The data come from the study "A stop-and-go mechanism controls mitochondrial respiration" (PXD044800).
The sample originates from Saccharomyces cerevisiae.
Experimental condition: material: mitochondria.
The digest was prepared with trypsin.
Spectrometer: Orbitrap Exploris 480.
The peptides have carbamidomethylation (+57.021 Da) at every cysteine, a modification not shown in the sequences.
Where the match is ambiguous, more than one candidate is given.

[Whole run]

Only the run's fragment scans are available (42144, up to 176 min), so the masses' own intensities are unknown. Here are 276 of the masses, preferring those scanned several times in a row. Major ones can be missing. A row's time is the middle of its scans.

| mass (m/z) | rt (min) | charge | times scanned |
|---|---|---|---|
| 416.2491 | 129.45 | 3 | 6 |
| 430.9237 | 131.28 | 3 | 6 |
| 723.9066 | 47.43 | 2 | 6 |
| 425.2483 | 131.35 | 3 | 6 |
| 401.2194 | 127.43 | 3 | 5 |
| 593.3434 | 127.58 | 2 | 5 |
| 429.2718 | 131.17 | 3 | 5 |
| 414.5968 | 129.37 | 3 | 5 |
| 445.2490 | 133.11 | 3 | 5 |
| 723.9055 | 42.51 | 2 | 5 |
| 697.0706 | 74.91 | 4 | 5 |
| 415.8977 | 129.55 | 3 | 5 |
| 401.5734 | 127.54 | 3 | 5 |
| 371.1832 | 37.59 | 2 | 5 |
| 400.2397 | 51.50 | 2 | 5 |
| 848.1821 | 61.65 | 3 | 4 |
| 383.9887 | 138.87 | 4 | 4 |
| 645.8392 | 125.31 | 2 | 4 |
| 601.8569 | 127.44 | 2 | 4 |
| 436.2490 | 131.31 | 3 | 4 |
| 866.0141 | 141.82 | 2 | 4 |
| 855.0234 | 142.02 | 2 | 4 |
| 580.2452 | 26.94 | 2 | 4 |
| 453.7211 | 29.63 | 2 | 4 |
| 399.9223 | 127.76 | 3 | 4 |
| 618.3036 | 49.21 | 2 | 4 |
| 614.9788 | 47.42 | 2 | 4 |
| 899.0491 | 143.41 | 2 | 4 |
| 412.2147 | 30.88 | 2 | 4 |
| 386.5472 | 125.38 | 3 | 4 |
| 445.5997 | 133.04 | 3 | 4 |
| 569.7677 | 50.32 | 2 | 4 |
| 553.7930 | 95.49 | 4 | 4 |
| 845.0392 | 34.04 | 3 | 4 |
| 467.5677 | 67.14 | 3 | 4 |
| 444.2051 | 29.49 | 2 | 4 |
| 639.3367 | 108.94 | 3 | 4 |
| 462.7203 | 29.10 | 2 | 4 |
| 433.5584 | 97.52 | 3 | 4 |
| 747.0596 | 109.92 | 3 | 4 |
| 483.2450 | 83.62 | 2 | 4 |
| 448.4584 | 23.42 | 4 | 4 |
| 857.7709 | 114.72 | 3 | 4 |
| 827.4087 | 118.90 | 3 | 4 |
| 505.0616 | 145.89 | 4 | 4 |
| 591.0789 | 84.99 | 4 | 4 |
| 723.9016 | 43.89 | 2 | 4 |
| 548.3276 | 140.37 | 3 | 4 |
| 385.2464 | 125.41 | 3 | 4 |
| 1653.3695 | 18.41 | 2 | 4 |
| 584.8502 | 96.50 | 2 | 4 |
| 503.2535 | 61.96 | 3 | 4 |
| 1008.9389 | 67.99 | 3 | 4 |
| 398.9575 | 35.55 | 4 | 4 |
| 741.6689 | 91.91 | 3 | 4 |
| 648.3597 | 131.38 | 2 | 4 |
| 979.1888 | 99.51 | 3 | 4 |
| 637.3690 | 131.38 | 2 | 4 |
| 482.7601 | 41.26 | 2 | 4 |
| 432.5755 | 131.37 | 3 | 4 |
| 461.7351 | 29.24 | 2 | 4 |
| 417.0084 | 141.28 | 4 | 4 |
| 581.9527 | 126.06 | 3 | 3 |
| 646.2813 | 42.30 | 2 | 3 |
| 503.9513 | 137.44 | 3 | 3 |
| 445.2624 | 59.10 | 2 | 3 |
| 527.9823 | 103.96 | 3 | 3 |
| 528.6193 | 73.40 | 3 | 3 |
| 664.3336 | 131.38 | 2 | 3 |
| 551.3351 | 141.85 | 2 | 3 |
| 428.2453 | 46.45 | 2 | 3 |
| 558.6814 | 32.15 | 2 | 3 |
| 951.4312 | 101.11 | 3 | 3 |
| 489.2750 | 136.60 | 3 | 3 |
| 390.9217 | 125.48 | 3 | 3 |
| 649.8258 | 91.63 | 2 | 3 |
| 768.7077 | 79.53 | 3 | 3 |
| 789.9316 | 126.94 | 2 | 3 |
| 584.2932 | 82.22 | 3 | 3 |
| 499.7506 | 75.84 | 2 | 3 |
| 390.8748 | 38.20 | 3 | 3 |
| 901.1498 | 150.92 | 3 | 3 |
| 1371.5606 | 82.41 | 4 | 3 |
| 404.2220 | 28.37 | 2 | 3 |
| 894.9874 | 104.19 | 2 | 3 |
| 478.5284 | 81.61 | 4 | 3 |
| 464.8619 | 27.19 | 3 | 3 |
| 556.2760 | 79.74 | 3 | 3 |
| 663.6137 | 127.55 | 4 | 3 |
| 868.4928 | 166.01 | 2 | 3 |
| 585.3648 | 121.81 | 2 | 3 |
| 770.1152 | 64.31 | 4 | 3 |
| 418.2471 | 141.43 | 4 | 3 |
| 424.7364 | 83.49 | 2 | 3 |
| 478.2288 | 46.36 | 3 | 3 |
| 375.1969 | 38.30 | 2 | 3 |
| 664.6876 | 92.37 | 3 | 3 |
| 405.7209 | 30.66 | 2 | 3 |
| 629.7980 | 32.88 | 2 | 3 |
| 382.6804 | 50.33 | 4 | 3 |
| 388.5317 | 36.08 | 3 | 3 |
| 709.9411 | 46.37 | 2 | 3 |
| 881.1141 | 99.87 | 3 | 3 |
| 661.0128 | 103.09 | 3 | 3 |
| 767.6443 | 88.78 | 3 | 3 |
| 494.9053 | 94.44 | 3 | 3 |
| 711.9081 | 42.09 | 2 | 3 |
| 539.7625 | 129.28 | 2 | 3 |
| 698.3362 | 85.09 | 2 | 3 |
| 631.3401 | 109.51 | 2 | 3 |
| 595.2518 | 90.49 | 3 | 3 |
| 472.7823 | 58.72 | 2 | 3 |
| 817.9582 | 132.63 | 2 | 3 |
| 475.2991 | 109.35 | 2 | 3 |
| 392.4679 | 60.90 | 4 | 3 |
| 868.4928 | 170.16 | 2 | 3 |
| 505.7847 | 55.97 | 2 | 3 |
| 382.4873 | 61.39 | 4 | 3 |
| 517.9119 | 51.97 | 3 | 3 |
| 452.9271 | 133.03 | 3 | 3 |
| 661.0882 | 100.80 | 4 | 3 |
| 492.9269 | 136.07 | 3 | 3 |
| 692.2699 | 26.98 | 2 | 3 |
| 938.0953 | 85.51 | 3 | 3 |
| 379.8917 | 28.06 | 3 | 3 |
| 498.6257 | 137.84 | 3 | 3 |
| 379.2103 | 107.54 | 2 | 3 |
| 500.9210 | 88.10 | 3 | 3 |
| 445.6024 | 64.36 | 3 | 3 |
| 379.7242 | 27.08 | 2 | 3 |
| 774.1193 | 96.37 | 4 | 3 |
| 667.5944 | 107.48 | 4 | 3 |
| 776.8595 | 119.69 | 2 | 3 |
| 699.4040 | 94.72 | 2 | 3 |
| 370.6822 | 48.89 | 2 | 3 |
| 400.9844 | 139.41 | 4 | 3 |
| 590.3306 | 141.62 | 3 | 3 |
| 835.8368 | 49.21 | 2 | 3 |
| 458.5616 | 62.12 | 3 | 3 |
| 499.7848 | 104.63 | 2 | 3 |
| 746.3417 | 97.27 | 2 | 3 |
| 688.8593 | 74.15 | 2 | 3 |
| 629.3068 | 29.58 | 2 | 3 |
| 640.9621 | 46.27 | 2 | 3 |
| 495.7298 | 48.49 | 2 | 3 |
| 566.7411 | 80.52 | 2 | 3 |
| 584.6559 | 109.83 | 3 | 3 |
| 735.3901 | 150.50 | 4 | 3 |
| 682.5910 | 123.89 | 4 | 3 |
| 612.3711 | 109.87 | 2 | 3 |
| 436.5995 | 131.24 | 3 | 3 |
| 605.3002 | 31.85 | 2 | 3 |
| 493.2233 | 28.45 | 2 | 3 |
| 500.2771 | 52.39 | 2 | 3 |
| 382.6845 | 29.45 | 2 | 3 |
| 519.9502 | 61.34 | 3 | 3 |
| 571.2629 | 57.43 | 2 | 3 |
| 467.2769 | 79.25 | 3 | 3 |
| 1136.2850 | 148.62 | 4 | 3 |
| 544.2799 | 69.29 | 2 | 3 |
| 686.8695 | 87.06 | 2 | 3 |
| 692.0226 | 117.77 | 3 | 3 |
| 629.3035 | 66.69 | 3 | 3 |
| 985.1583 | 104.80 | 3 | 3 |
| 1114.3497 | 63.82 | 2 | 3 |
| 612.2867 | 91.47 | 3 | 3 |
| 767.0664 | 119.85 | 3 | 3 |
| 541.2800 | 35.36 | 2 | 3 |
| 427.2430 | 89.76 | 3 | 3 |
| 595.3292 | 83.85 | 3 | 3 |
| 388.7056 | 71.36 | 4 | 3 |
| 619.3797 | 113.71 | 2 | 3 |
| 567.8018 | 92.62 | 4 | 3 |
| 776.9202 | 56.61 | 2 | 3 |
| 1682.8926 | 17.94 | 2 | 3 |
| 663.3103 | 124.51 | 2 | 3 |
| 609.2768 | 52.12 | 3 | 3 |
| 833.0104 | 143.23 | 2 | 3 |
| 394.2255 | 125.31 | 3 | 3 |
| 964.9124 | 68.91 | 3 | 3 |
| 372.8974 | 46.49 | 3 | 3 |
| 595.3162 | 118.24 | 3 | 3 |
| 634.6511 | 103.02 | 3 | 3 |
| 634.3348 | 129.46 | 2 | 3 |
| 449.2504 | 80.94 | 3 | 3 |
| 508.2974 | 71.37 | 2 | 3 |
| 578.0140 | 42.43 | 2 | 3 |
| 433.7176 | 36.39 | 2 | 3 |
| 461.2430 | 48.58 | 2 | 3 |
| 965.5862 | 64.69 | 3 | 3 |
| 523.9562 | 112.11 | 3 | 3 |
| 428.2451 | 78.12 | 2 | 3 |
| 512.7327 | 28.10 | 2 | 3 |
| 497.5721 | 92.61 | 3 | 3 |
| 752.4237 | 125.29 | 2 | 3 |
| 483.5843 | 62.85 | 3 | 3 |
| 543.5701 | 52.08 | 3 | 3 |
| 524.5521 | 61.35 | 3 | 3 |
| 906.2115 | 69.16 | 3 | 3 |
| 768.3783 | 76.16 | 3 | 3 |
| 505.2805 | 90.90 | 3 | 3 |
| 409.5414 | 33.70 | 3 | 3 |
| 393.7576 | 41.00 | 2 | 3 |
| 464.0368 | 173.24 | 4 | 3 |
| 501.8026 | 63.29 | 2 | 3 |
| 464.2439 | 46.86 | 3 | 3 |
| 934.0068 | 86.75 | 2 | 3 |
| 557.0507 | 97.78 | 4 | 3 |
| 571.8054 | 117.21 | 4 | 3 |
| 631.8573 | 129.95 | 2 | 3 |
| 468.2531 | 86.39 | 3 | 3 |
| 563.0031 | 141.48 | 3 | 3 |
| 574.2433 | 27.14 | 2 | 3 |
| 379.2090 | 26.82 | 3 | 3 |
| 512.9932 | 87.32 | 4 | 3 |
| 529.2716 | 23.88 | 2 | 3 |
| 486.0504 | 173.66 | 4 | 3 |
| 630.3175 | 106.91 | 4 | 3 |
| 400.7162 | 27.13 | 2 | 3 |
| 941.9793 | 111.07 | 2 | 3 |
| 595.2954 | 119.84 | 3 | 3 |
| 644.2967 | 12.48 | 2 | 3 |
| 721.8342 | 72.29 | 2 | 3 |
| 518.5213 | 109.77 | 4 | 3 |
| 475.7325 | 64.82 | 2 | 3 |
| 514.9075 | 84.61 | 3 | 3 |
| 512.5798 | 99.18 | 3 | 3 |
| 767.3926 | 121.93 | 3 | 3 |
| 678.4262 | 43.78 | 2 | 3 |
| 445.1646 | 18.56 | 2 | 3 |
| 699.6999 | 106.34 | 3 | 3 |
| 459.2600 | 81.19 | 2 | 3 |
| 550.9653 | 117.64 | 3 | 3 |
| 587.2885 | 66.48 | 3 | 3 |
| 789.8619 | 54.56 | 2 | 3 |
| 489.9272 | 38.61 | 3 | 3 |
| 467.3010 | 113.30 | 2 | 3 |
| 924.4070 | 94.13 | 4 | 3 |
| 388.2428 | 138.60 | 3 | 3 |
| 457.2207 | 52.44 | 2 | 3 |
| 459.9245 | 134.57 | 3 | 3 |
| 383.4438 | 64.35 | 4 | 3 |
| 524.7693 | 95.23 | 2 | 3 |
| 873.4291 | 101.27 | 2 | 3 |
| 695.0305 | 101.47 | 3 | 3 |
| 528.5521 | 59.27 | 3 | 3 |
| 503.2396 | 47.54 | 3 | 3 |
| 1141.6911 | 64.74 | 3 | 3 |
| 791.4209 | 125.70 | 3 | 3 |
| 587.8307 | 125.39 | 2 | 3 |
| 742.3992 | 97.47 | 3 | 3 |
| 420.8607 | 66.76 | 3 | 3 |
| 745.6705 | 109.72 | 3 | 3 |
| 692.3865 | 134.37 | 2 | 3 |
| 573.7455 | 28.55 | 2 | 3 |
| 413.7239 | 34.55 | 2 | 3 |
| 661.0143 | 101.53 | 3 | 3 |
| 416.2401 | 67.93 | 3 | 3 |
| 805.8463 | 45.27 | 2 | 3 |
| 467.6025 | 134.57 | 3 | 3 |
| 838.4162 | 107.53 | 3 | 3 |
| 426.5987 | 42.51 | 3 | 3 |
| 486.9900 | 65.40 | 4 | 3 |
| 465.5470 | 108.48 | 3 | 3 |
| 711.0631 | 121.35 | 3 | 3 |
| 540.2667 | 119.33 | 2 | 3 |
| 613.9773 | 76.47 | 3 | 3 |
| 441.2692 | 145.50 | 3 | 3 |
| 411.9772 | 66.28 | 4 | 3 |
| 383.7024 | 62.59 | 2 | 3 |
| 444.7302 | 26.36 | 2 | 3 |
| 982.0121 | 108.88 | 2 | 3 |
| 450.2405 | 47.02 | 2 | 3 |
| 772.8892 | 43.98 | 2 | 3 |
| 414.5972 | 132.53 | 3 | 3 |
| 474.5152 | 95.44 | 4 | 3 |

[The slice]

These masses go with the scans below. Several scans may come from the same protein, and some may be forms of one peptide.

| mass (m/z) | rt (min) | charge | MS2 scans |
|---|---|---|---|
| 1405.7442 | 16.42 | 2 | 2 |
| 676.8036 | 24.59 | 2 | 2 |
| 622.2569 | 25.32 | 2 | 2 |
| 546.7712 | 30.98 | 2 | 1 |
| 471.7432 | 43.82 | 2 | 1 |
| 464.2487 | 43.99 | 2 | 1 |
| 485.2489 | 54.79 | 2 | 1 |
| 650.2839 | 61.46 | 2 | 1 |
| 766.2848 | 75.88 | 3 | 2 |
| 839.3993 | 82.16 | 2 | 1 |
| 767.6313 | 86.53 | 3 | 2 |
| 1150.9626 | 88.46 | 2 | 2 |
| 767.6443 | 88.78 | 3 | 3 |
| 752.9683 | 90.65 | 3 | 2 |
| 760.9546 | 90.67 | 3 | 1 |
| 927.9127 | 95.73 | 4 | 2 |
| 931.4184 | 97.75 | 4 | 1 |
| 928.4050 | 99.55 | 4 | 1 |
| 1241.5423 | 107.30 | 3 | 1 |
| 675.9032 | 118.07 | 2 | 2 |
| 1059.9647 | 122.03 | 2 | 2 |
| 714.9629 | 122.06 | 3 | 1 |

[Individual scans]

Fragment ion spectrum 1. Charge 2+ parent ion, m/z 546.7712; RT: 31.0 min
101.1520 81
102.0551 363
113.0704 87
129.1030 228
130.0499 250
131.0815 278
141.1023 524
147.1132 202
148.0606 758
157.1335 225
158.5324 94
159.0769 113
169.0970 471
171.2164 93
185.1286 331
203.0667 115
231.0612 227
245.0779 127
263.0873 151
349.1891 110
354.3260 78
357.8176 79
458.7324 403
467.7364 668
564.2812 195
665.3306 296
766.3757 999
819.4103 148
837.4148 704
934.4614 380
Explained peaks: y7 = 766.3757, y8 = 837.4148, y9++ = 467.7364, int(PA-CO) = 141.1023, int(PA) = 169.0970, y9-H2O++ = 458.7324, y9 = 934.4614, y6 = 665.3306, a2 = 131.0815, y1-H2O = 129.1030, y1 = 147.1132, y5 = 564.2812, y8-H2O = 819.4103, b2 = 159.0769, y3 = 349.1891
Peptide: GTPATTSQMAK [99%]

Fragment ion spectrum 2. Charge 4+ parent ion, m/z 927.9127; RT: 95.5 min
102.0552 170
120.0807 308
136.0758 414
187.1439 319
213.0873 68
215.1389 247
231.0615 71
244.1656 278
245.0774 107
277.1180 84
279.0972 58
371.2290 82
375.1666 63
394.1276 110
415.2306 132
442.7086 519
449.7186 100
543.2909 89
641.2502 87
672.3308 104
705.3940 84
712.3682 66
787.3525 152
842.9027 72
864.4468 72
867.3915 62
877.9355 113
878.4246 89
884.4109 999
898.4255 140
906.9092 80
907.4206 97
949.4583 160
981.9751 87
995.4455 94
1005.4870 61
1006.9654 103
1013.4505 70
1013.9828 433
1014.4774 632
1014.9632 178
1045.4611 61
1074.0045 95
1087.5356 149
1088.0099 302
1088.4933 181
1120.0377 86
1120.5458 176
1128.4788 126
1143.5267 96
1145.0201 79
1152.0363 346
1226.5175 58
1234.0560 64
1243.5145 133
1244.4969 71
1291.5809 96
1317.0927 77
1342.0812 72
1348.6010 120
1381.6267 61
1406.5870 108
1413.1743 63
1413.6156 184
Explained peaks: y8 = 884.4109, b18++ 13C = 1014.4774, y8++ = 442.7086, b18++ = 1013.9828, imm Y = 136.0758, b20++ = 1152.0363, a2 = 187.1439, imm F = 120.0807, y2 = 244.1656, b2 = 215.1389, imm E = 102.0552, b17++ = 949.4583, y7 = 787.3525, y11 = 1243.5145, y4 = 415.2306, y10 = 1128.4788, b23++ = 1348.6010, b16++ = 877.9355, int(YDD) = 394.1276, y12 = 1406.5870, int(DE) = 245.0774, y6 = 672.3308, b20-NH3++ = 1143.5267, y9-H2O = 995.4455, y5 = 543.2909, int(PDEQGN) = 641.2502, int(EF) = 277.1180, b4 = 371.2290, int(DD) = 231.0615, y9 = 1013.4505, int(PD) = 213.0873, y8-NH3 = 867.3915, int(YD) = 279.0972
Peptide: TLVGVSHTNEEVRNM(+15.99)AE(+14.02)EFEYDDEPDEQGNPK [25%]; alternatively TLVGVSHTNE(+14.02)EVRNM(+15.99)AEEFEYDDEPDEQGNPK [5%]
The site of the modification is ambiguous.

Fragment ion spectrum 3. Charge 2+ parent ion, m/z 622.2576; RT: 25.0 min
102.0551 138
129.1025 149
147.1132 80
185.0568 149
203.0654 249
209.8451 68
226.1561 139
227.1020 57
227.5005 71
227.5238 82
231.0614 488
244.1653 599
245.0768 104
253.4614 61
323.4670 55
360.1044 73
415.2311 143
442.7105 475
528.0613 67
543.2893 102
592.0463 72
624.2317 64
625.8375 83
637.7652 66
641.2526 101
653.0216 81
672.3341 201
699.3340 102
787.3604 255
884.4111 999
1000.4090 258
Explained peaks: y8 = 884.4111, y2 = 244.1653, b2 = 231.0614, y8++ = 442.7105, y7 = 787.3604, a2 = 203.0654, y6 = 672.3341, y1-H2O = 129.1025, y4 = 415.2311, y2-H2O = 226.1561, imm E = 102.0551, int(DE) = 245.0768, y5 = 543.2893, int(PDEQGN) = 641.2526, y1 = 147.1132, b3 = 360.1044, int(EP) = 227.1020
Peptide: DDEPDEQGNPK [99%]

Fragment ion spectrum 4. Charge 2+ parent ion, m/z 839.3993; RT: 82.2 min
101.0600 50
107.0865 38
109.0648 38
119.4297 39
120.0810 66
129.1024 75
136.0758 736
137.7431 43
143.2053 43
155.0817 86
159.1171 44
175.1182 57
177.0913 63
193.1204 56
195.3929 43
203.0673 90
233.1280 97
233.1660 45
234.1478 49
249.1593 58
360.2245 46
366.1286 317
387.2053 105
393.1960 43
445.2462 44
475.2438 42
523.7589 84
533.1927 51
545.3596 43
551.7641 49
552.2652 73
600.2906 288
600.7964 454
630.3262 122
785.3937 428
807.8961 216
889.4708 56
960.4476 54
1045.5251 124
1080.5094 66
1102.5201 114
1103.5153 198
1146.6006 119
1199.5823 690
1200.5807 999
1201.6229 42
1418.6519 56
Explained peaks: y11 13C = 1200.5807, imm Y = 136.0758, y11 = 1199.5823, y7 = 785.3937, b3 = 366.1286, y11++ = 600.2906, y10 = 1102.5201, b2 = 203.0673, int(PG) = 155.0817, y1 = 175.1182, y10++ = 551.7641, y4 = 445.2462, y7++ = 393.1960
Peptide: SDYIPGPYPNEQAAR [99%]

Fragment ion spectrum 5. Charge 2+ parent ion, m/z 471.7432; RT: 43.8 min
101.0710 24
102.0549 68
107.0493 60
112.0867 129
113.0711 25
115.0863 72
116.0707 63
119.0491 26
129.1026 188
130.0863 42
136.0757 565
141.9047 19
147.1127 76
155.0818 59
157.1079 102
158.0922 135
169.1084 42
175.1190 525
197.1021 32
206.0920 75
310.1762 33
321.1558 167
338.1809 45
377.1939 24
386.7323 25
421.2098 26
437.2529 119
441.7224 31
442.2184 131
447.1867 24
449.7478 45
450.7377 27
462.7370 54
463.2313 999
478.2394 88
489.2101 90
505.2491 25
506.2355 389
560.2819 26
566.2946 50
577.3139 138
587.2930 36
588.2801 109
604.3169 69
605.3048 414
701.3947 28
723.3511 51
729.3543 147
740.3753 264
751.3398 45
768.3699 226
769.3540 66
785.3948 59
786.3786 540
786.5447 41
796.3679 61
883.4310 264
Explained peaks: precursor-NH3++ = 463.2313, imm Y = 136.0757, y6 = 786.3786, y1 = 175.1190, b5 = 605.3048, b4 = 506.2355, a6 = 740.3753, b6 = 768.3699, y2-NH3 = 321.1558, y5 = 729.3543, a5 = 577.3139, y1-NH3 = 158.0922, imm R-NH3 = 112.0867, y3 = 437.2529, b5-NH3 = 588.2801, y1-H2O = 157.1079, b4-NH3 = 489.2101, a4 = 478.2394, y6-NH3 = 769.3540, precursor-H2O++ = 462.7370, y4 = 566.2946, b6-NH3 = 751.3398, y2 = 338.1809, b5-H2O = 587.2930, b2-NH3 = 197.1021, b3 = 377.1939
Peptide: RGYQ(+0.98)VYR [99%]

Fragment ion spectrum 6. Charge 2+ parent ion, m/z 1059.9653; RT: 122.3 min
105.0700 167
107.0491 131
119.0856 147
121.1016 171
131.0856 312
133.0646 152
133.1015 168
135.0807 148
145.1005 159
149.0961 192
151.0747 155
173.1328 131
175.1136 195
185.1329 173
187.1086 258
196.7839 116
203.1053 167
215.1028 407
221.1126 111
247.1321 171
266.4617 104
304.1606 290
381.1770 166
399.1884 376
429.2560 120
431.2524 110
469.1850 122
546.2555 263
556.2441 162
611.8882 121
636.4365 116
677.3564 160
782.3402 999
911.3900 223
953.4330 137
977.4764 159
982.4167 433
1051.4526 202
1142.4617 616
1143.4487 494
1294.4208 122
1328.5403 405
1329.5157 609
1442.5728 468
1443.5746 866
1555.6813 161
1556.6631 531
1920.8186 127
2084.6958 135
Explained peaks: y6 = 782.3402, y9 = 1142.4617, y11 = 1442.5728, y8 = 982.4167, b2 = 215.1028, y10 = 1328.5403, b4-H2O = 399.1884, y2 = 304.1606, b5-H2O = 546.2555, a2 = 187.1086, y7 = 911.3900, precursor-NH3++ = 1051.4526, int(TT) = 203.1053, y4 = 556.2441, y12 = 1555.6813, b6 = 677.3564, b8 = 977.4764
Peptide: DVTTFLNWCAEPEHDER [99%]

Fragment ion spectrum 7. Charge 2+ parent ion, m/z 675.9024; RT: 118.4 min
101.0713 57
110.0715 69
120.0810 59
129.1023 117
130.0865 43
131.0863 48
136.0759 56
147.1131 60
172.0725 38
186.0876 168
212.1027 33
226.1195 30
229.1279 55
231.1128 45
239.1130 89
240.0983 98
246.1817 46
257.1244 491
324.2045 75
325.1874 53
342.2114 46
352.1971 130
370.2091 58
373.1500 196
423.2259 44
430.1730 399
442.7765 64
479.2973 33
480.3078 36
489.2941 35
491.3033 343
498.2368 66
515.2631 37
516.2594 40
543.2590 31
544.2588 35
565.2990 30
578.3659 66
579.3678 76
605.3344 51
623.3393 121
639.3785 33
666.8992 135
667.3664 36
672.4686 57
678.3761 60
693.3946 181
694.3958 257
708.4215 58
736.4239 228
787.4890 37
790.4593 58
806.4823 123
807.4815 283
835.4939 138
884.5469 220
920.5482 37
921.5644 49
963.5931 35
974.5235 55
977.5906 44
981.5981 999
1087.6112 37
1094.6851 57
Explained peaks: y9 = 981.5981, b3 = 257.1244, y9++ = 491.3033, y8 = 884.5469, b2 = 186.0876, precursor-H2O++ = 666.8992, b4-H2O = 352.1971, int(PPDLSL) = 623.3393, y1-H2O = 129.1023, b3-NH3 = 240.0983, b3-H2O = 239.1130, y8++ = 442.7765, y1 = 147.1131, b4 = 370.2091, y10 = 1094.6851, y6 = 672.4686, a1 = 101.0713, b10-H2O = 974.5235, a3 = 229.1279, y2 = 246.1817, a4 = 342.2114, int(LPPD) = 423.2259, y1-NH3 = 130.0865, b11-H2O = 1087.6112, y7 = 787.4890, y9-H2O = 963.5931
Peptide: QGALPPDLSLIVK [99%]

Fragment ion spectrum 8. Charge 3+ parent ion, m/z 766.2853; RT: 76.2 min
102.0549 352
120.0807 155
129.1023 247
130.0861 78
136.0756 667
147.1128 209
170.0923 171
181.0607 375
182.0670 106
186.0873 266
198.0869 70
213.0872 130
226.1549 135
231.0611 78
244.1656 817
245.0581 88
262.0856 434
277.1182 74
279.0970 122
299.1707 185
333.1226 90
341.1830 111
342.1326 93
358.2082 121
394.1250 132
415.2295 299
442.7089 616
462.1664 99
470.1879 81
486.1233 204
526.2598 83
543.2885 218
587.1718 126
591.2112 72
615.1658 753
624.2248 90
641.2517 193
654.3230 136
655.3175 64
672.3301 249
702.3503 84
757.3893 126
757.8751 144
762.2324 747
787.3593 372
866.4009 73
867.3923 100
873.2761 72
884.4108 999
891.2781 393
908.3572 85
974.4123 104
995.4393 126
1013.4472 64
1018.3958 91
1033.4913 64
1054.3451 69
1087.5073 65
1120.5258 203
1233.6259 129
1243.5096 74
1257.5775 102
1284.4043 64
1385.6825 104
Compared with scan 3, the neutral mass is about 1053.33 Da heavier. Shared peaks include scan 3's y1, y2, y4, y5, y6, y7, y8 and y8++. Shifted by that mass: scan 3's b2 to 1284.4043 (b10 here).
Explained peaks: y8 = 884.4108, y2 = 244.1656, imm Y = 136.0756, y8++ = 442.7089, b2 = 262.0856, b7 = 891.2781, y7 = 787.3593, imm E = 102.0549, y4 = 415.2295, int(QG) = 186.0873, y6 = 672.3301, y1-H2O = 129.1023, y5 = 543.2885, y1 = 147.1128, int(PDEQGN) = 641.2517, imm F = 120.0807, y6-H2O = 654.3230, y2-H2O = 226.1549, int(YDD) = 394.1250, int(PD) = 213.0872, y9-H2O = 995.4393, int(YD) = 279.0970, y3 = 358.2082, y3-NH3 = 341.1830, y8-NH3 = 867.3923, b4 = 462.1664, int(DEP) = 342.1326, b3 = 333.1226, b2-NH3 = 245.0581, y5-NH3 = 526.2598, int(PDEQ) = 470.1879, y1-NH3 = 130.0861, int(DD) = 231.0611, int(EF) = 277.1182, y11 = 1243.5096, y8-H2O = 866.4009, b5 = 591.2112, b2-CH4SO = 198.0869, b8 = 1054.3451, y9 = 1013.4472, b10 = 1284.4043
Peptide: NM(+15.99)AEEFEYDDEPDEQGNPK with an aluminium ion in place of three protons (+23.958 Da); the site is not settled [90%]

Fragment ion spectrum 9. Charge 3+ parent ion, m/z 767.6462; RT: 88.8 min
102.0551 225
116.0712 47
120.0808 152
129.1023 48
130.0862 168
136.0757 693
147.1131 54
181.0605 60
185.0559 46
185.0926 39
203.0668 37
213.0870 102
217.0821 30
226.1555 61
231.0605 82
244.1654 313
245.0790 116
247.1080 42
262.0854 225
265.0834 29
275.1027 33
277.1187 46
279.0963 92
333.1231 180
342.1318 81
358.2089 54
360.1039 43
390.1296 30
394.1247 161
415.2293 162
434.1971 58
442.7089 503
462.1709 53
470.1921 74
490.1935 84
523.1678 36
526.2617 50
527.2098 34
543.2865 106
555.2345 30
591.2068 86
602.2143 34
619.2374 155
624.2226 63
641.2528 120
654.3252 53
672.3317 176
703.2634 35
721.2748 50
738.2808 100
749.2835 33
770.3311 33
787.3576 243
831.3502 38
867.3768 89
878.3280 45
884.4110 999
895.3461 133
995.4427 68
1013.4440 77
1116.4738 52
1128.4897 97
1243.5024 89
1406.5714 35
Compared with scan 8, this peptide measures about 4.08 Da heavier. The peaks in common include that scan's y4, y5, y6, y7, y8, y8++, y9 and y11. Shifted by that mass: scan 8's b7 to 895.3461.
Explained peaks: y8 = 884.4110, imm Y = 136.0757, y8++ = 442.7089, y2 = 244.1654, y7 = 787.3576, b2 = 262.0854, imm E = 102.0551, b3 = 333.1231, y6 = 672.3317, y1-NH3 = 130.0862, y4 = 415.2293, int(YDD) = 394.1247, b5 = 619.2374, imm F = 120.0808, b7 = 895.3461, int(PDEQGN) = 641.2528, int(DE) = 245.0790, y5 = 543.2865, int(PD) = 213.0870, y10 = 1128.4897, int(YD) = 279.0963, y11 = 1243.5024, y8-NH3 = 867.3768, int(DD) = 231.0605, int(DEP) = 342.1318, y9 = 1013.4440, y9-H2O = 995.4427, y2-H2O = 226.1555, y8-NH3++ = 434.1971, y3 = 358.2089, y1 = 147.1131, y6-H2O = 654.3252, y5-NH3 = 526.2617, y1-H2O = 129.1023, int(FE) = 277.1187, b7-NH3 = 878.3280, int(DDE) = 360.1039, int(PD-CO) = 185.0926, b7-CH4SO = 831.3502, int(DD-CO) = 203.0668, int(EYDD) = 523.1678, y12 = 1406.5714, b5-NH3 = 602.2143, int(PDEQG) = 527.2098, b6-NH3 = 749.2835, y7-NH3 = 770.3311, int(DE-CO) = 217.0821
Peptide: NM(+15.99)AE(+14.02)E(+14.02)FEYDDEPDEQGNPK [90%]

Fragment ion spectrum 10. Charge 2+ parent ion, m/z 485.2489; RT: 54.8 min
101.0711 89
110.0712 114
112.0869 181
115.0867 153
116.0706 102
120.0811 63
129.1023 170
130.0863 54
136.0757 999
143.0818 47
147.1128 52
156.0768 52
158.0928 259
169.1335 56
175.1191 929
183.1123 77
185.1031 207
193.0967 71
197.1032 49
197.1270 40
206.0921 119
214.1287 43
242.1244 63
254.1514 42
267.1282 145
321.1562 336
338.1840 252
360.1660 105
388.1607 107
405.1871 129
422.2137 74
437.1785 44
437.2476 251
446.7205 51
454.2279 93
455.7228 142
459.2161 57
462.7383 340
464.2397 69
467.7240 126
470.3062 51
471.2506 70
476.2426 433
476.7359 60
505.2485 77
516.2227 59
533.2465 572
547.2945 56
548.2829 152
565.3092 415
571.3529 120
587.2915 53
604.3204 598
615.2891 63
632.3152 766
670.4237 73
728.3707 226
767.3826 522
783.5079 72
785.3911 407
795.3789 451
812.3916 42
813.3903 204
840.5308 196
Relative to scan 5, the neutral mass is about 27.01 Da heavier. The peaks in common include that scan's y1, y2 and y3. Moved by the same mass: that scan's b4 to 533.2465, b5 to 632.3152, b6 to 795.3789.
Explained peaks: imm Y = 136.0757, y1 = 175.1191, b5 = 632.3152, a5 = 604.3204, b4 = 533.2465, a6 = 767.3826, b6 = 795.3789, precursor-H2O++ = 476.2426, y4 = 565.3092, y6 = 785.3911, y2-NH3 = 321.1562, y1-NH3 = 158.0928, y2 = 338.1840, y3 = 437.2476, y5 = 728.3707, b1 = 185.1031, imm R-NH3 = 112.0869, y4-NH3 = 548.2829, b4++ = 267.1282, b3 = 405.1871, b3-NH3 = 388.1607, imm Q = 101.0711, a4 = 505.2485, b5-NH3 = 615.2891, b2 = 242.1244, precursor-NH3++ = 476.7359, b4-NH3 = 516.2227, y4-H2O = 547.2945, a2 = 214.1287
Peptide: (+27.99)-RGYQVYR [90%]

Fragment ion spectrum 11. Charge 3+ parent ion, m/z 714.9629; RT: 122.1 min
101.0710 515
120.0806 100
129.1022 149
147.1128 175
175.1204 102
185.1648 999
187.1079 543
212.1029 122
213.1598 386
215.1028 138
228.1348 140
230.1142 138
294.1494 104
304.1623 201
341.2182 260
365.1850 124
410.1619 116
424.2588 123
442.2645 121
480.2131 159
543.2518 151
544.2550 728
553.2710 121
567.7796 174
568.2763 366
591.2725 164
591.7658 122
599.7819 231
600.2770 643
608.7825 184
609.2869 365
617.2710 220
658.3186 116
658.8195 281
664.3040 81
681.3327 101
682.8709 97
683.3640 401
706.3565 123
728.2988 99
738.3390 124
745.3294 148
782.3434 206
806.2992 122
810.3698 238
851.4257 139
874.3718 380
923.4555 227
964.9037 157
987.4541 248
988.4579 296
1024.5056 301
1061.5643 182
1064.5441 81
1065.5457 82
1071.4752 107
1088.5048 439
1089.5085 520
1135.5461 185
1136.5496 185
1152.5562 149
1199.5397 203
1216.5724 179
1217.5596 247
Explained peaks: none
Peptide: unidentified

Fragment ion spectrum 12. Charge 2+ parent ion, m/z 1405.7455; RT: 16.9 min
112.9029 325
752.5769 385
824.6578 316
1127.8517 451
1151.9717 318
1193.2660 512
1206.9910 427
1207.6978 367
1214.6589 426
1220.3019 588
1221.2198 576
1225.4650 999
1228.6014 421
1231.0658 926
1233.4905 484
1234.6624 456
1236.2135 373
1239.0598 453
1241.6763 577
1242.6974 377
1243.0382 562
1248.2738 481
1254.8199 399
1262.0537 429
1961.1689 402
Explained peaks: none
Peptide: unassigned

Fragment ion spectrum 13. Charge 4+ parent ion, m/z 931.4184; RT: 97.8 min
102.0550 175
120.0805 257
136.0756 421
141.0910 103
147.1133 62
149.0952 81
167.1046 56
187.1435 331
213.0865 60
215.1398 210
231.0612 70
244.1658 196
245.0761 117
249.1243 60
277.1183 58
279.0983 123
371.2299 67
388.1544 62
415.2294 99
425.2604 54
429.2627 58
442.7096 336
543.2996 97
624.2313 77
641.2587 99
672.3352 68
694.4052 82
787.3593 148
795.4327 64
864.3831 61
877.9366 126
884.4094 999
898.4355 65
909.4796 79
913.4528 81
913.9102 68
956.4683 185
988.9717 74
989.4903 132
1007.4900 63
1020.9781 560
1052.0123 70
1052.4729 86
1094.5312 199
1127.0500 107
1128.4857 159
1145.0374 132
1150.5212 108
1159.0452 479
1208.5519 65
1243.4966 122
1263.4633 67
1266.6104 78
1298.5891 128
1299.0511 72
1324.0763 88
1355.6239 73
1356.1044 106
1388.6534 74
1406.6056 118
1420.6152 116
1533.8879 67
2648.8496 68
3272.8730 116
Explained peaks: y8 = 884.4094, b18++ = 1020.9781, b20++ = 1159.0452, imm Y = 136.0756, y8++ = 442.7096, a2 = 187.1435, imm F = 120.0805, b2 = 215.1398, b19++ = 1094.5312, y2 = 244.1658, b17++ = 956.4683, imm E = 102.0550, y10 = 1128.4857, y7 = 787.3593, int(YD) = 279.0983, y11 = 1243.4966, int(DE) = 245.0761, b20-NH3++ = 1150.5212, int(PDEQGN) = 641.2587, y4 = 415.2294, b9 = 909.4796, int(DD) = 231.0612, y6 = 672.3352, b4 = 371.2299, b8 = 795.4327, y1 = 147.1133, int(EF-CO) = 249.1243, int(PD) = 213.0865, int(EF) = 277.1183
Peptide: TLVGVSHTNE(+14.02)EVRNM(+15.99)AE(+14.02)EFEYDDEPDEQGNPK [15%]; alternatively TLVGVSHTNE(+14.02)E(+14.02)VRNM(+15.99)AEEFEYDDEPDEQGNPK [15%]; alternatively TLVGVSHTNEE(+14.02)VRNM(+15.99)AE(+14.02)EFEYDDEPDEQGNPK [15%]; alternatively TLVGVSHTNEEVR(+14.02)NM(+15.99)AE(+14.02)EFEYDDEPDEQGNPK [10%]
The site of the modification is ambiguous.

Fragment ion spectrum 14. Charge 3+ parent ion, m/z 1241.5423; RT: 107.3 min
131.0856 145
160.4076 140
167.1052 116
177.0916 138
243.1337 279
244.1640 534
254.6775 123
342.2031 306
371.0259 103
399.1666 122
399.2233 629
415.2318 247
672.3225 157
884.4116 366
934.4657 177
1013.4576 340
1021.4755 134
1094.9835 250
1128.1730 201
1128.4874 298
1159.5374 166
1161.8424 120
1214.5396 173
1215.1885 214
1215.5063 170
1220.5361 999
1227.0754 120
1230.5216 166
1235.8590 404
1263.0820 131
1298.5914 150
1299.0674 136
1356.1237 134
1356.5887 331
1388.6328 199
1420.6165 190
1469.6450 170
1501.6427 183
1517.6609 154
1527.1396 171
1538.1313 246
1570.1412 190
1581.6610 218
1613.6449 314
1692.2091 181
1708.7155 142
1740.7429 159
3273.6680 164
Explained peaks: b4 = 399.2233, y2 = 244.1640, precursor-NH3+++ = 1235.8590, y8 = 884.4116, y9 = 1013.4576, b3 = 342.2031, y10 = 1128.4874, b2 = 243.1337, y4 = 415.2318, b27-H2O++ = 1581.6610, y30++ = 1740.7429, y6 = 672.3225
Peptide: (+27.99)-TLVGVSHTNEEVRNM(+15.99)AEEFEYDDEPDEQGNPK [30%]

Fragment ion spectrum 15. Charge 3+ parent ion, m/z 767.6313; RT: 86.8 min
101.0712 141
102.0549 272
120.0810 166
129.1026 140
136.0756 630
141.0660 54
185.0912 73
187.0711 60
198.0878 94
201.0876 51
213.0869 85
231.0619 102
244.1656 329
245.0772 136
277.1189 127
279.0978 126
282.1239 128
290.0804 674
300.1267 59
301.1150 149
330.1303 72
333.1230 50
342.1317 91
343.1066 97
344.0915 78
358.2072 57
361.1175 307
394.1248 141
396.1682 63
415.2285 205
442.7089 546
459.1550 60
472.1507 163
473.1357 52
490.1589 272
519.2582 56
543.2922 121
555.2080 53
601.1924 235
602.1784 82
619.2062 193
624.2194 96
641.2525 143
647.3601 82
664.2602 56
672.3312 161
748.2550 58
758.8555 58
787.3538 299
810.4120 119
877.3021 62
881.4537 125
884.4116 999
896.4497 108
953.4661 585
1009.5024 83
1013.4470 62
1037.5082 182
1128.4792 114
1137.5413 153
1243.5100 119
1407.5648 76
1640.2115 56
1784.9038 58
Same precursor as scan 9, but 2 min earlier. A modification may sit on another residue here, which would move the fragments between the two sites. The peaks in common include scan 9's y5, y6, y7, y8, y8++, y9, y10 and y11.
Explained peaks: y8 = 884.4116, b2 = 290.0804, imm Y = 136.0756, y8++ = 442.7089, y2 = 244.1656, b3 = 361.1175, y7 = 787.3538, b4 = 490.1589, imm E = 102.0549, b5-H2O = 601.1924, y4 = 415.2285, b5 = 619.2062, imm F = 120.0810, b4-H2O = 472.1507, y6 = 672.3312, int(PDEQGN) = 641.2525, int(YDD) = 394.1248, imm Q = 101.0712, y1-H2O = 129.1026, int(DE) = 245.0772, int(EF) = 277.1189, int(YD) = 279.0978, y5 = 543.2922, y11 = 1243.5100, y10 = 1128.4792, int(DD) = 231.0619, b3-H2O = 343.1066, int(DEP) = 342.1317, int(PD) = 213.0869, b5-NH3 = 602.1784, b3-NH3 = 344.0915, int(PD-CO) = 185.0912, int(AEE) = 330.1303, b7-H2O = 877.3021, y9 = 1013.4470, b6-H2O = 748.2550, y3 = 358.2072, b5-CH4SO = 555.2080, b4-NH3 = 473.1357, int(AE) = 201.0876, a3 = 333.1230
Peptide: (+27.99)-NM(+15.99)AEEFEYDDEPDEQGNPK [85%]

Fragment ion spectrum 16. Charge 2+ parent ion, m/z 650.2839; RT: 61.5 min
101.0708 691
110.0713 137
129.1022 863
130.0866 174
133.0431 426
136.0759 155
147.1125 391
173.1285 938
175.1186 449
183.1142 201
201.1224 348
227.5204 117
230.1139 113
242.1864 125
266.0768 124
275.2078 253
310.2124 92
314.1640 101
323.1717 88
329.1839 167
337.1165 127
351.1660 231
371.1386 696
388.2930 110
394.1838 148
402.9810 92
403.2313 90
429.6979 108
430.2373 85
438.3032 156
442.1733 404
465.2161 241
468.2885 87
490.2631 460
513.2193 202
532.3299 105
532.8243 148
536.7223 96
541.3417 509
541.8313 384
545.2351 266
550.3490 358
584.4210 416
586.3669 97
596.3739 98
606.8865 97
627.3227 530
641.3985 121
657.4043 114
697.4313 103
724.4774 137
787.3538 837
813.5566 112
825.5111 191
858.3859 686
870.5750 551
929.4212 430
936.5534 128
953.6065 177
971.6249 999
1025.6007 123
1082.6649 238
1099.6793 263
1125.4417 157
Explained peaks: y6 = 787.3538, b3 = 371.1386, y7 = 858.3859, y5 = 627.3227, y4 = 490.2631, y1 = 175.1186, y8 = 929.4212, imm C(cam) = 133.0431, b4 = 442.1733, y9++ = 545.2351, y8++ = 465.2161, b5 = 513.2193, a2 = 183.1142, b10 = 1125.4417, y6++ = 394.1838, imm H = 110.0713, y7++ = 429.6979, y5++ = 314.1640, y9-NH3++ = 536.7223, y3 = 403.2313
Peptide: (-18.01)-EVCAACHSLDR [75%]

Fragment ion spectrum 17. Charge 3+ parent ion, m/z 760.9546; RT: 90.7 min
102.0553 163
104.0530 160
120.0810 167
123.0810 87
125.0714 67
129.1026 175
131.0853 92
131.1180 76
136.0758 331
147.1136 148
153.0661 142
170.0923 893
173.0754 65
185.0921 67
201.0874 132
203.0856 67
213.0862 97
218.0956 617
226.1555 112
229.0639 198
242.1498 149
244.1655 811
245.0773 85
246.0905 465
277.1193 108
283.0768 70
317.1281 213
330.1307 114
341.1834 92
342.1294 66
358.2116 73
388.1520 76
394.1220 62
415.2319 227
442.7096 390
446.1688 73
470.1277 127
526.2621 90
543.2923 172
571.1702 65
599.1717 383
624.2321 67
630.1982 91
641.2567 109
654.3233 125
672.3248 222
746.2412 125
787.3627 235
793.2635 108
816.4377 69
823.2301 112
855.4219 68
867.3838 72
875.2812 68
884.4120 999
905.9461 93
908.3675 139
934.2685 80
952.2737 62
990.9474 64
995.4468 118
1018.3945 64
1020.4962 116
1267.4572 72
Explained peaks: none
Peptide: unidentified

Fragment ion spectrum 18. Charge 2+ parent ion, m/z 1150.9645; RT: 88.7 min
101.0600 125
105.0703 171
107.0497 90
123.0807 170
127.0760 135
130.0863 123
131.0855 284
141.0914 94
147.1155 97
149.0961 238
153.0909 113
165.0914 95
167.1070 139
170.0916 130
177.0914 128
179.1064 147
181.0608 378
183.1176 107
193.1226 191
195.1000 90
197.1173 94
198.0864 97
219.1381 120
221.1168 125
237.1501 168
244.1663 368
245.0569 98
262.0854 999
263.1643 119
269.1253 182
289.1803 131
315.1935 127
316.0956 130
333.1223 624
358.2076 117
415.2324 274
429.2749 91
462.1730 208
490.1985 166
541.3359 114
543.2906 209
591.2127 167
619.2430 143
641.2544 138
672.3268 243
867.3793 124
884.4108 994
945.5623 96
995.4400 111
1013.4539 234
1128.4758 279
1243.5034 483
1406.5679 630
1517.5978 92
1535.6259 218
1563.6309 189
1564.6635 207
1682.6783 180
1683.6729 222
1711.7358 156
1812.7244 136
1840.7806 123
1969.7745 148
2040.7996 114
Same neutral mass as scan 9, at another charge and at about the same time. The peaks in common include scan 9's y4, y5, y6, y8, y9, y10, y11 and y12.
Explained peaks: b2 = 262.0854, y8 = 884.4108, y12 = 1406.5679, b3 = 333.1223, y11 = 1243.5034, y2 = 244.1663, y10 = 1128.4758, y4 = 415.2324, y6 = 672.3268, y9 = 1013.4539, y14 13C = 1683.6729, y13 = 1535.6259, y5 = 543.2906, b3-CH4SO = 269.1253, y14 = 1682.6783, b5 = 619.2430, int(PDEQGN) = 641.2544, b3-NH3 = 316.0956, y8-NH3 = 867.3793, y1-NH3 = 130.0863, y3 = 358.2076, y9-H2O = 995.4400, b2-NH3 = 245.0569, b2-CH4SO = 198.0864, y1 = 147.1155, y13-H2O = 1517.5978
Peptide: NM(+15.99)AE(+14.02)E(+14.02)FEYDDEPDEQGNPK [90%]

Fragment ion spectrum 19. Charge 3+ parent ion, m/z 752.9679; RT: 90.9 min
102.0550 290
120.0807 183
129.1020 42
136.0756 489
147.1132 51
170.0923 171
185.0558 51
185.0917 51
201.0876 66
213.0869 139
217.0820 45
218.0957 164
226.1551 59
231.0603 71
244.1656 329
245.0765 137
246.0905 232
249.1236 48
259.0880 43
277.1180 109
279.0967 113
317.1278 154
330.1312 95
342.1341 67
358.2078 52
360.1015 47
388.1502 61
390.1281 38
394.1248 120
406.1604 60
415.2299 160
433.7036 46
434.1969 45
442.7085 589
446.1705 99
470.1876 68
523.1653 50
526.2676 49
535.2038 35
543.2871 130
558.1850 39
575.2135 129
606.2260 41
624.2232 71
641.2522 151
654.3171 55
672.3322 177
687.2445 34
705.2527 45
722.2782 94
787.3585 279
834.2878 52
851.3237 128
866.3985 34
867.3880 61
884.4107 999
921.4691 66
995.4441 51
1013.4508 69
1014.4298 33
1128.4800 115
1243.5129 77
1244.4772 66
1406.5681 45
Against scan 3, this peptide measures about 1013.38 Da heavier. Recurring here: scan 3's y1, y2, y4, y5, y6, y7, y8 and y8++.
Explained peaks: y8 = 884.4107, y8++ = 442.7085, imm Y = 136.0756, y2 = 244.1656, imm E = 102.0550, y7 = 787.3585, b2 = 246.0905, imm F = 120.0807, y6 = 672.3322, a2 = 218.0957, y4 = 415.2299, b3 = 317.1278, int(PDEQGN) = 641.2522, int(PD) = 213.0869, int(DE) = 245.0765, y5 = 543.2871, b5 = 575.2135, b7 = 851.3237, int(YDD) = 394.1248, y10 = 1128.4800, int(YD) = 279.0967, int(EF) = 277.1180, b4 = 446.1705, int(AEE) = 330.1312, b6 = 722.2782, y11 = 1243.5129, int(DD) = 231.0603, y9 = 1013.4508, int(PDEQ) = 470.1876, int(AE) = 201.0876, int(EEF-H2O) = 388.1502, y8-NH3 = 867.3880, int(EEF) = 406.1604, y2-H2O = 226.1551, y6-H2O = 654.3171, y3 = 358.2078, int(PD-CO) = 185.0917, y9-H2O = 995.4441, y1 = 147.1132, int(EYDD) = 523.1653, y5-NH3 = 526.2676, int(EF-CO) = 249.1236, int(DDE) = 360.1015, y8-H2O++ = 433.7036, b6-NH3 = 705.2527, y12 = 1406.5681, int(DE-CO) = 217.0820, y8-NH3++ = 434.1969, y1-H2O = 129.1020, b5-NH3 = 558.1850, int(EEFE) = 535.2038, y8-H2O = 866.3985
Peptide: NMAEEFEYDDEPDEQGNPK [99%]

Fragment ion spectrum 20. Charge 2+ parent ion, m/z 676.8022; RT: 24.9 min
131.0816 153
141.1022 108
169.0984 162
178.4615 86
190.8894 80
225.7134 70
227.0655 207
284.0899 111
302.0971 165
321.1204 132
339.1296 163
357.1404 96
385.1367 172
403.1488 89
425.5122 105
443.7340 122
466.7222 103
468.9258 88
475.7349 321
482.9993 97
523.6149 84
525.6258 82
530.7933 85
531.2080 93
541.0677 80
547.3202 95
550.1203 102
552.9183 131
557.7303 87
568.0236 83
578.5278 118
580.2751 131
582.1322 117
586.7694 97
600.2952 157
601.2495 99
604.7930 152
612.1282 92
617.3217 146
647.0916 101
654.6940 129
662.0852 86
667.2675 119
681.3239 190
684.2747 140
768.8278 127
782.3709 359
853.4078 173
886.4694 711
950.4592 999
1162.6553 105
Explained peaks: y9 = 950.4592, y7 = 782.3709, y9++ = 475.7349, b2-H2O = 227.0655, y6 = 681.3239, y8 = 853.4078, b4-H2O = 385.1367, b3 = 302.0971, y6-CH4SO = 617.3217, y5 = 580.2751, y9-CH4SO++ = 443.7340, b3-H2O = 284.0899, b4 = 403.1488
Peptide: EDGTPATTSQM(+15.99)AK [99%]

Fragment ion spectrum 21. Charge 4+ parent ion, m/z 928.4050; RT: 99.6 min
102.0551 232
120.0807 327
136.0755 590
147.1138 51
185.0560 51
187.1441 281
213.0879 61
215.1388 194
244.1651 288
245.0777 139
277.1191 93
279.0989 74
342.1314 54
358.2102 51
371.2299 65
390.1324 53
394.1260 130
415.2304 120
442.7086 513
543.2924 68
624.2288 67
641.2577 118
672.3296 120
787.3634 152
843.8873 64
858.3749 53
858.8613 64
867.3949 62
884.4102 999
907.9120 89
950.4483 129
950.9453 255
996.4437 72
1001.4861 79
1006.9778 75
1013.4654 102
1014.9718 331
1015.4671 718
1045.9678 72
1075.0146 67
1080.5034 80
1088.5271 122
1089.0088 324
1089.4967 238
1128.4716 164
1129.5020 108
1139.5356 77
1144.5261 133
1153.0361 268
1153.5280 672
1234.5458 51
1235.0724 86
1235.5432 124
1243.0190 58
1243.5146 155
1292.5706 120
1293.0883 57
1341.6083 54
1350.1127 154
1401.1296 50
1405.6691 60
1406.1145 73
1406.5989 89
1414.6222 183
Against scan 19, the neutral mass is about 1453.71 Da heavier. The peaks in common include that scan's y5, y6, y7, y8, y8++, y9, y10 and y11.
Explained peaks: y8 = 884.4102, b18++ 13C = 1015.4671, b20++ 13C = 1153.5280, imm Y = 136.0755, y8++ = 442.7086, b18++ = 1014.9718, imm F = 120.0807, y2 = 244.1651, a2 = 187.1441, b20++ = 1153.0361, b17++ 13C = 950.9453, imm E = 102.0551, b2 = 215.1388, y10 = 1128.4716, y11 = 1243.5146, y7 = 787.3634, int(DE) = 245.0777, b20-NH3++ = 1144.5261, int(YDD) = 394.1260, b17++ = 950.4483, y4 = 415.2304, y6 = 672.3296, int(PDEQGN) = 641.2577, y9 = 1013.4654, int(EF) = 277.1191, int(YD) = 279.0989, y9-NH3 = 996.4437, y5 = 543.2924, b4 = 371.2299, y8-NH3 = 867.3949, int(PD) = 213.0879, int(DEP) = 342.1314, b21++ = 1234.5458, y1 = 147.1138, y3 = 358.2102
Peptide: TLVGVSHTNEEVRNM(+31.99)AEEFEYDDEPDEQGNPK [75%]

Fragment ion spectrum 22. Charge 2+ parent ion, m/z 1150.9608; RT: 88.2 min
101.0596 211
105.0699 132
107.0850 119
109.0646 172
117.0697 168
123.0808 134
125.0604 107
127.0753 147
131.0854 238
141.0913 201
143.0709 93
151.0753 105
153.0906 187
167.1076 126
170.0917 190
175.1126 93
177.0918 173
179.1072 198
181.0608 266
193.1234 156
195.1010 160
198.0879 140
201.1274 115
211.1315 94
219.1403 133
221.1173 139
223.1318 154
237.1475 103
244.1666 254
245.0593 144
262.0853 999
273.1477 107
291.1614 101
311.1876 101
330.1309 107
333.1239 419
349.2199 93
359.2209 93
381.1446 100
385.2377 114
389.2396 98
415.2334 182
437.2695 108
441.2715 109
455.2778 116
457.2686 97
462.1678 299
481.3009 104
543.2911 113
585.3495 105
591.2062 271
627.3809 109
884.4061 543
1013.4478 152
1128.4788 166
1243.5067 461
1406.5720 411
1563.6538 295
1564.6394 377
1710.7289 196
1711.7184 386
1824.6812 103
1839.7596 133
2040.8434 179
Explained peaks: none
Peptide: no confident match

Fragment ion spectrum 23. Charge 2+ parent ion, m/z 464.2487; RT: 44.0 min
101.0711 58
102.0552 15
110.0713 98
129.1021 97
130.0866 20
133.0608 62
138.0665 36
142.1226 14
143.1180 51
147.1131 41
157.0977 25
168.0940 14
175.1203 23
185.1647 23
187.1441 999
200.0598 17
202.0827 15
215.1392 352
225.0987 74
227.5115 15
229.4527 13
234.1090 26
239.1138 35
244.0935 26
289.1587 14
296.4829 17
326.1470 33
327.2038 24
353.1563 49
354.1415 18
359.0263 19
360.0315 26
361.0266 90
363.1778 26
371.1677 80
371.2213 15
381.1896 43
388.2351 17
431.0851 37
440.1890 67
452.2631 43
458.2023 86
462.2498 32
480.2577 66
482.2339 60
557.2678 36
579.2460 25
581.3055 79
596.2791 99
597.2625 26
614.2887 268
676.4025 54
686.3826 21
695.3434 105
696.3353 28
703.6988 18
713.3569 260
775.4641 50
Explained peaks: a2 = 187.1441, b2 = 215.1392, y6 = 614.2887, y7 = 713.3569, y7-H2O = 695.3434, y6-H2O = 596.2791, imm H = 110.0713, int(VG-CO) = 129.1021, y4 = 458.2023, y3 = 371.1677, int(SH) = 225.0987, y4-H2O = 440.1890, y1 = 133.0608, y3-H2O = 353.1563, int(GVSH) = 381.1896, y5 = 557.2678, int(HT) = 239.1138, int(SHT) = 326.1470, y7-NH3 = 696.3353, y6-NH3 = 597.2625, y2 = 234.1090, int(VG) = 157.0977, y3-NH3 = 354.1415
Peptide: TLVGVSHTN [99%]

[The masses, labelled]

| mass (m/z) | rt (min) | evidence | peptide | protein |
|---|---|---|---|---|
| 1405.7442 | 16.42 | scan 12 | unknown | - |
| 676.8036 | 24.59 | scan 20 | EDGTPATTSQM(+15.99)AK | CYT1 |
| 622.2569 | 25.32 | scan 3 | DDEPDEQGNPK | CYT1 |
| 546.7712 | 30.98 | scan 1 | GTPATTSQMAK | CYT1 |
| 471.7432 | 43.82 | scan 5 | RGYQ(+0.98)VYR | CYT1 |
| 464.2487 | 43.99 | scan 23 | TLVGVSHTN | CYT1 |
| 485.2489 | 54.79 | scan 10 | (+27.99)-RGYQVYR | CYT1 |
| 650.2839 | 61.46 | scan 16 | (-18.01)-EVCAACHSLDR (uncertain) | CYT1, if the peptide is right |
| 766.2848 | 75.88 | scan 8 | NM(+15.99)AEEFEYDDEPDEQGNPK, carrying an aluminium ion in place of three protons (+23.958 Da) at an undetermined site | CYT1 |
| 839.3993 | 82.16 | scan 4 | SDYIPGPYPNEQAAR | CYT1 |
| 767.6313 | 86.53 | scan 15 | (+27.99)-NM(+15.99)AEEFEYDDEPDEQGNPK | CYT1 |
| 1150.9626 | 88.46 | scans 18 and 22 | NM(+15.99)AE(+14.02)E(+14.02)FEYDDEPDEQGNPK | CYT1 |
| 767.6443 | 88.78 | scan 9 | NM(+15.99)AE(+14.02)E(+14.02)FEYDDEPDEQGNPK | CYT1 |
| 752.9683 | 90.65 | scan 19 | NMAEEFEYDDEPDEQGNPK | CYT1 |
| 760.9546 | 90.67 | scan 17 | unknown | - |
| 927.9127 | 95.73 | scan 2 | TLVGVSHTNEEVRNM(+15.99)AE(+14.02)EFEYDDEPDEQGNPK (only a guess) | CYT1, if the peptide is right |
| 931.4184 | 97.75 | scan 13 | TLVGVSHTNE(+14.02)EVRNM(+15.99)AE(+14.02)EFEYDDEPDEQGNPK (only a guess) | CYT1, if the peptide is right |
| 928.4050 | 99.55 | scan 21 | TLVGVSHTNEEVRNM(+31.99)AEEFEYDDEPDEQGNPK (uncertain) | CYT1, if the peptide is right |
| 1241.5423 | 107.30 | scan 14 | (+27.99)-TLVGVSHTNEEVRNM(+15.99)AEEFEYDDEPDEQGNPK (only a guess) | CYT1, if the peptide is right |
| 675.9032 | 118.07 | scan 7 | QGALPPDLSLIVK | CYT1 |
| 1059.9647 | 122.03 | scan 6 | DVTTFLNWCAEPEHDER | CYT1 |
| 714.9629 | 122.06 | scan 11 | unknown | - |

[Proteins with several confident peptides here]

- Scans 1, 3, 4, 5, 6, 7, 8, 9, 10, 15, 18, 19, 20 and 23: 9 peptides of Cytochrome c1, heme protein, mitochondrial (CYT1, P07143). These scans cover residues 92-98, 114-122, 127-145, 152-166, 170-182 and 237-266 of its 309 residues. Scans 2, 13, 14, 16 and 21 may belong here too.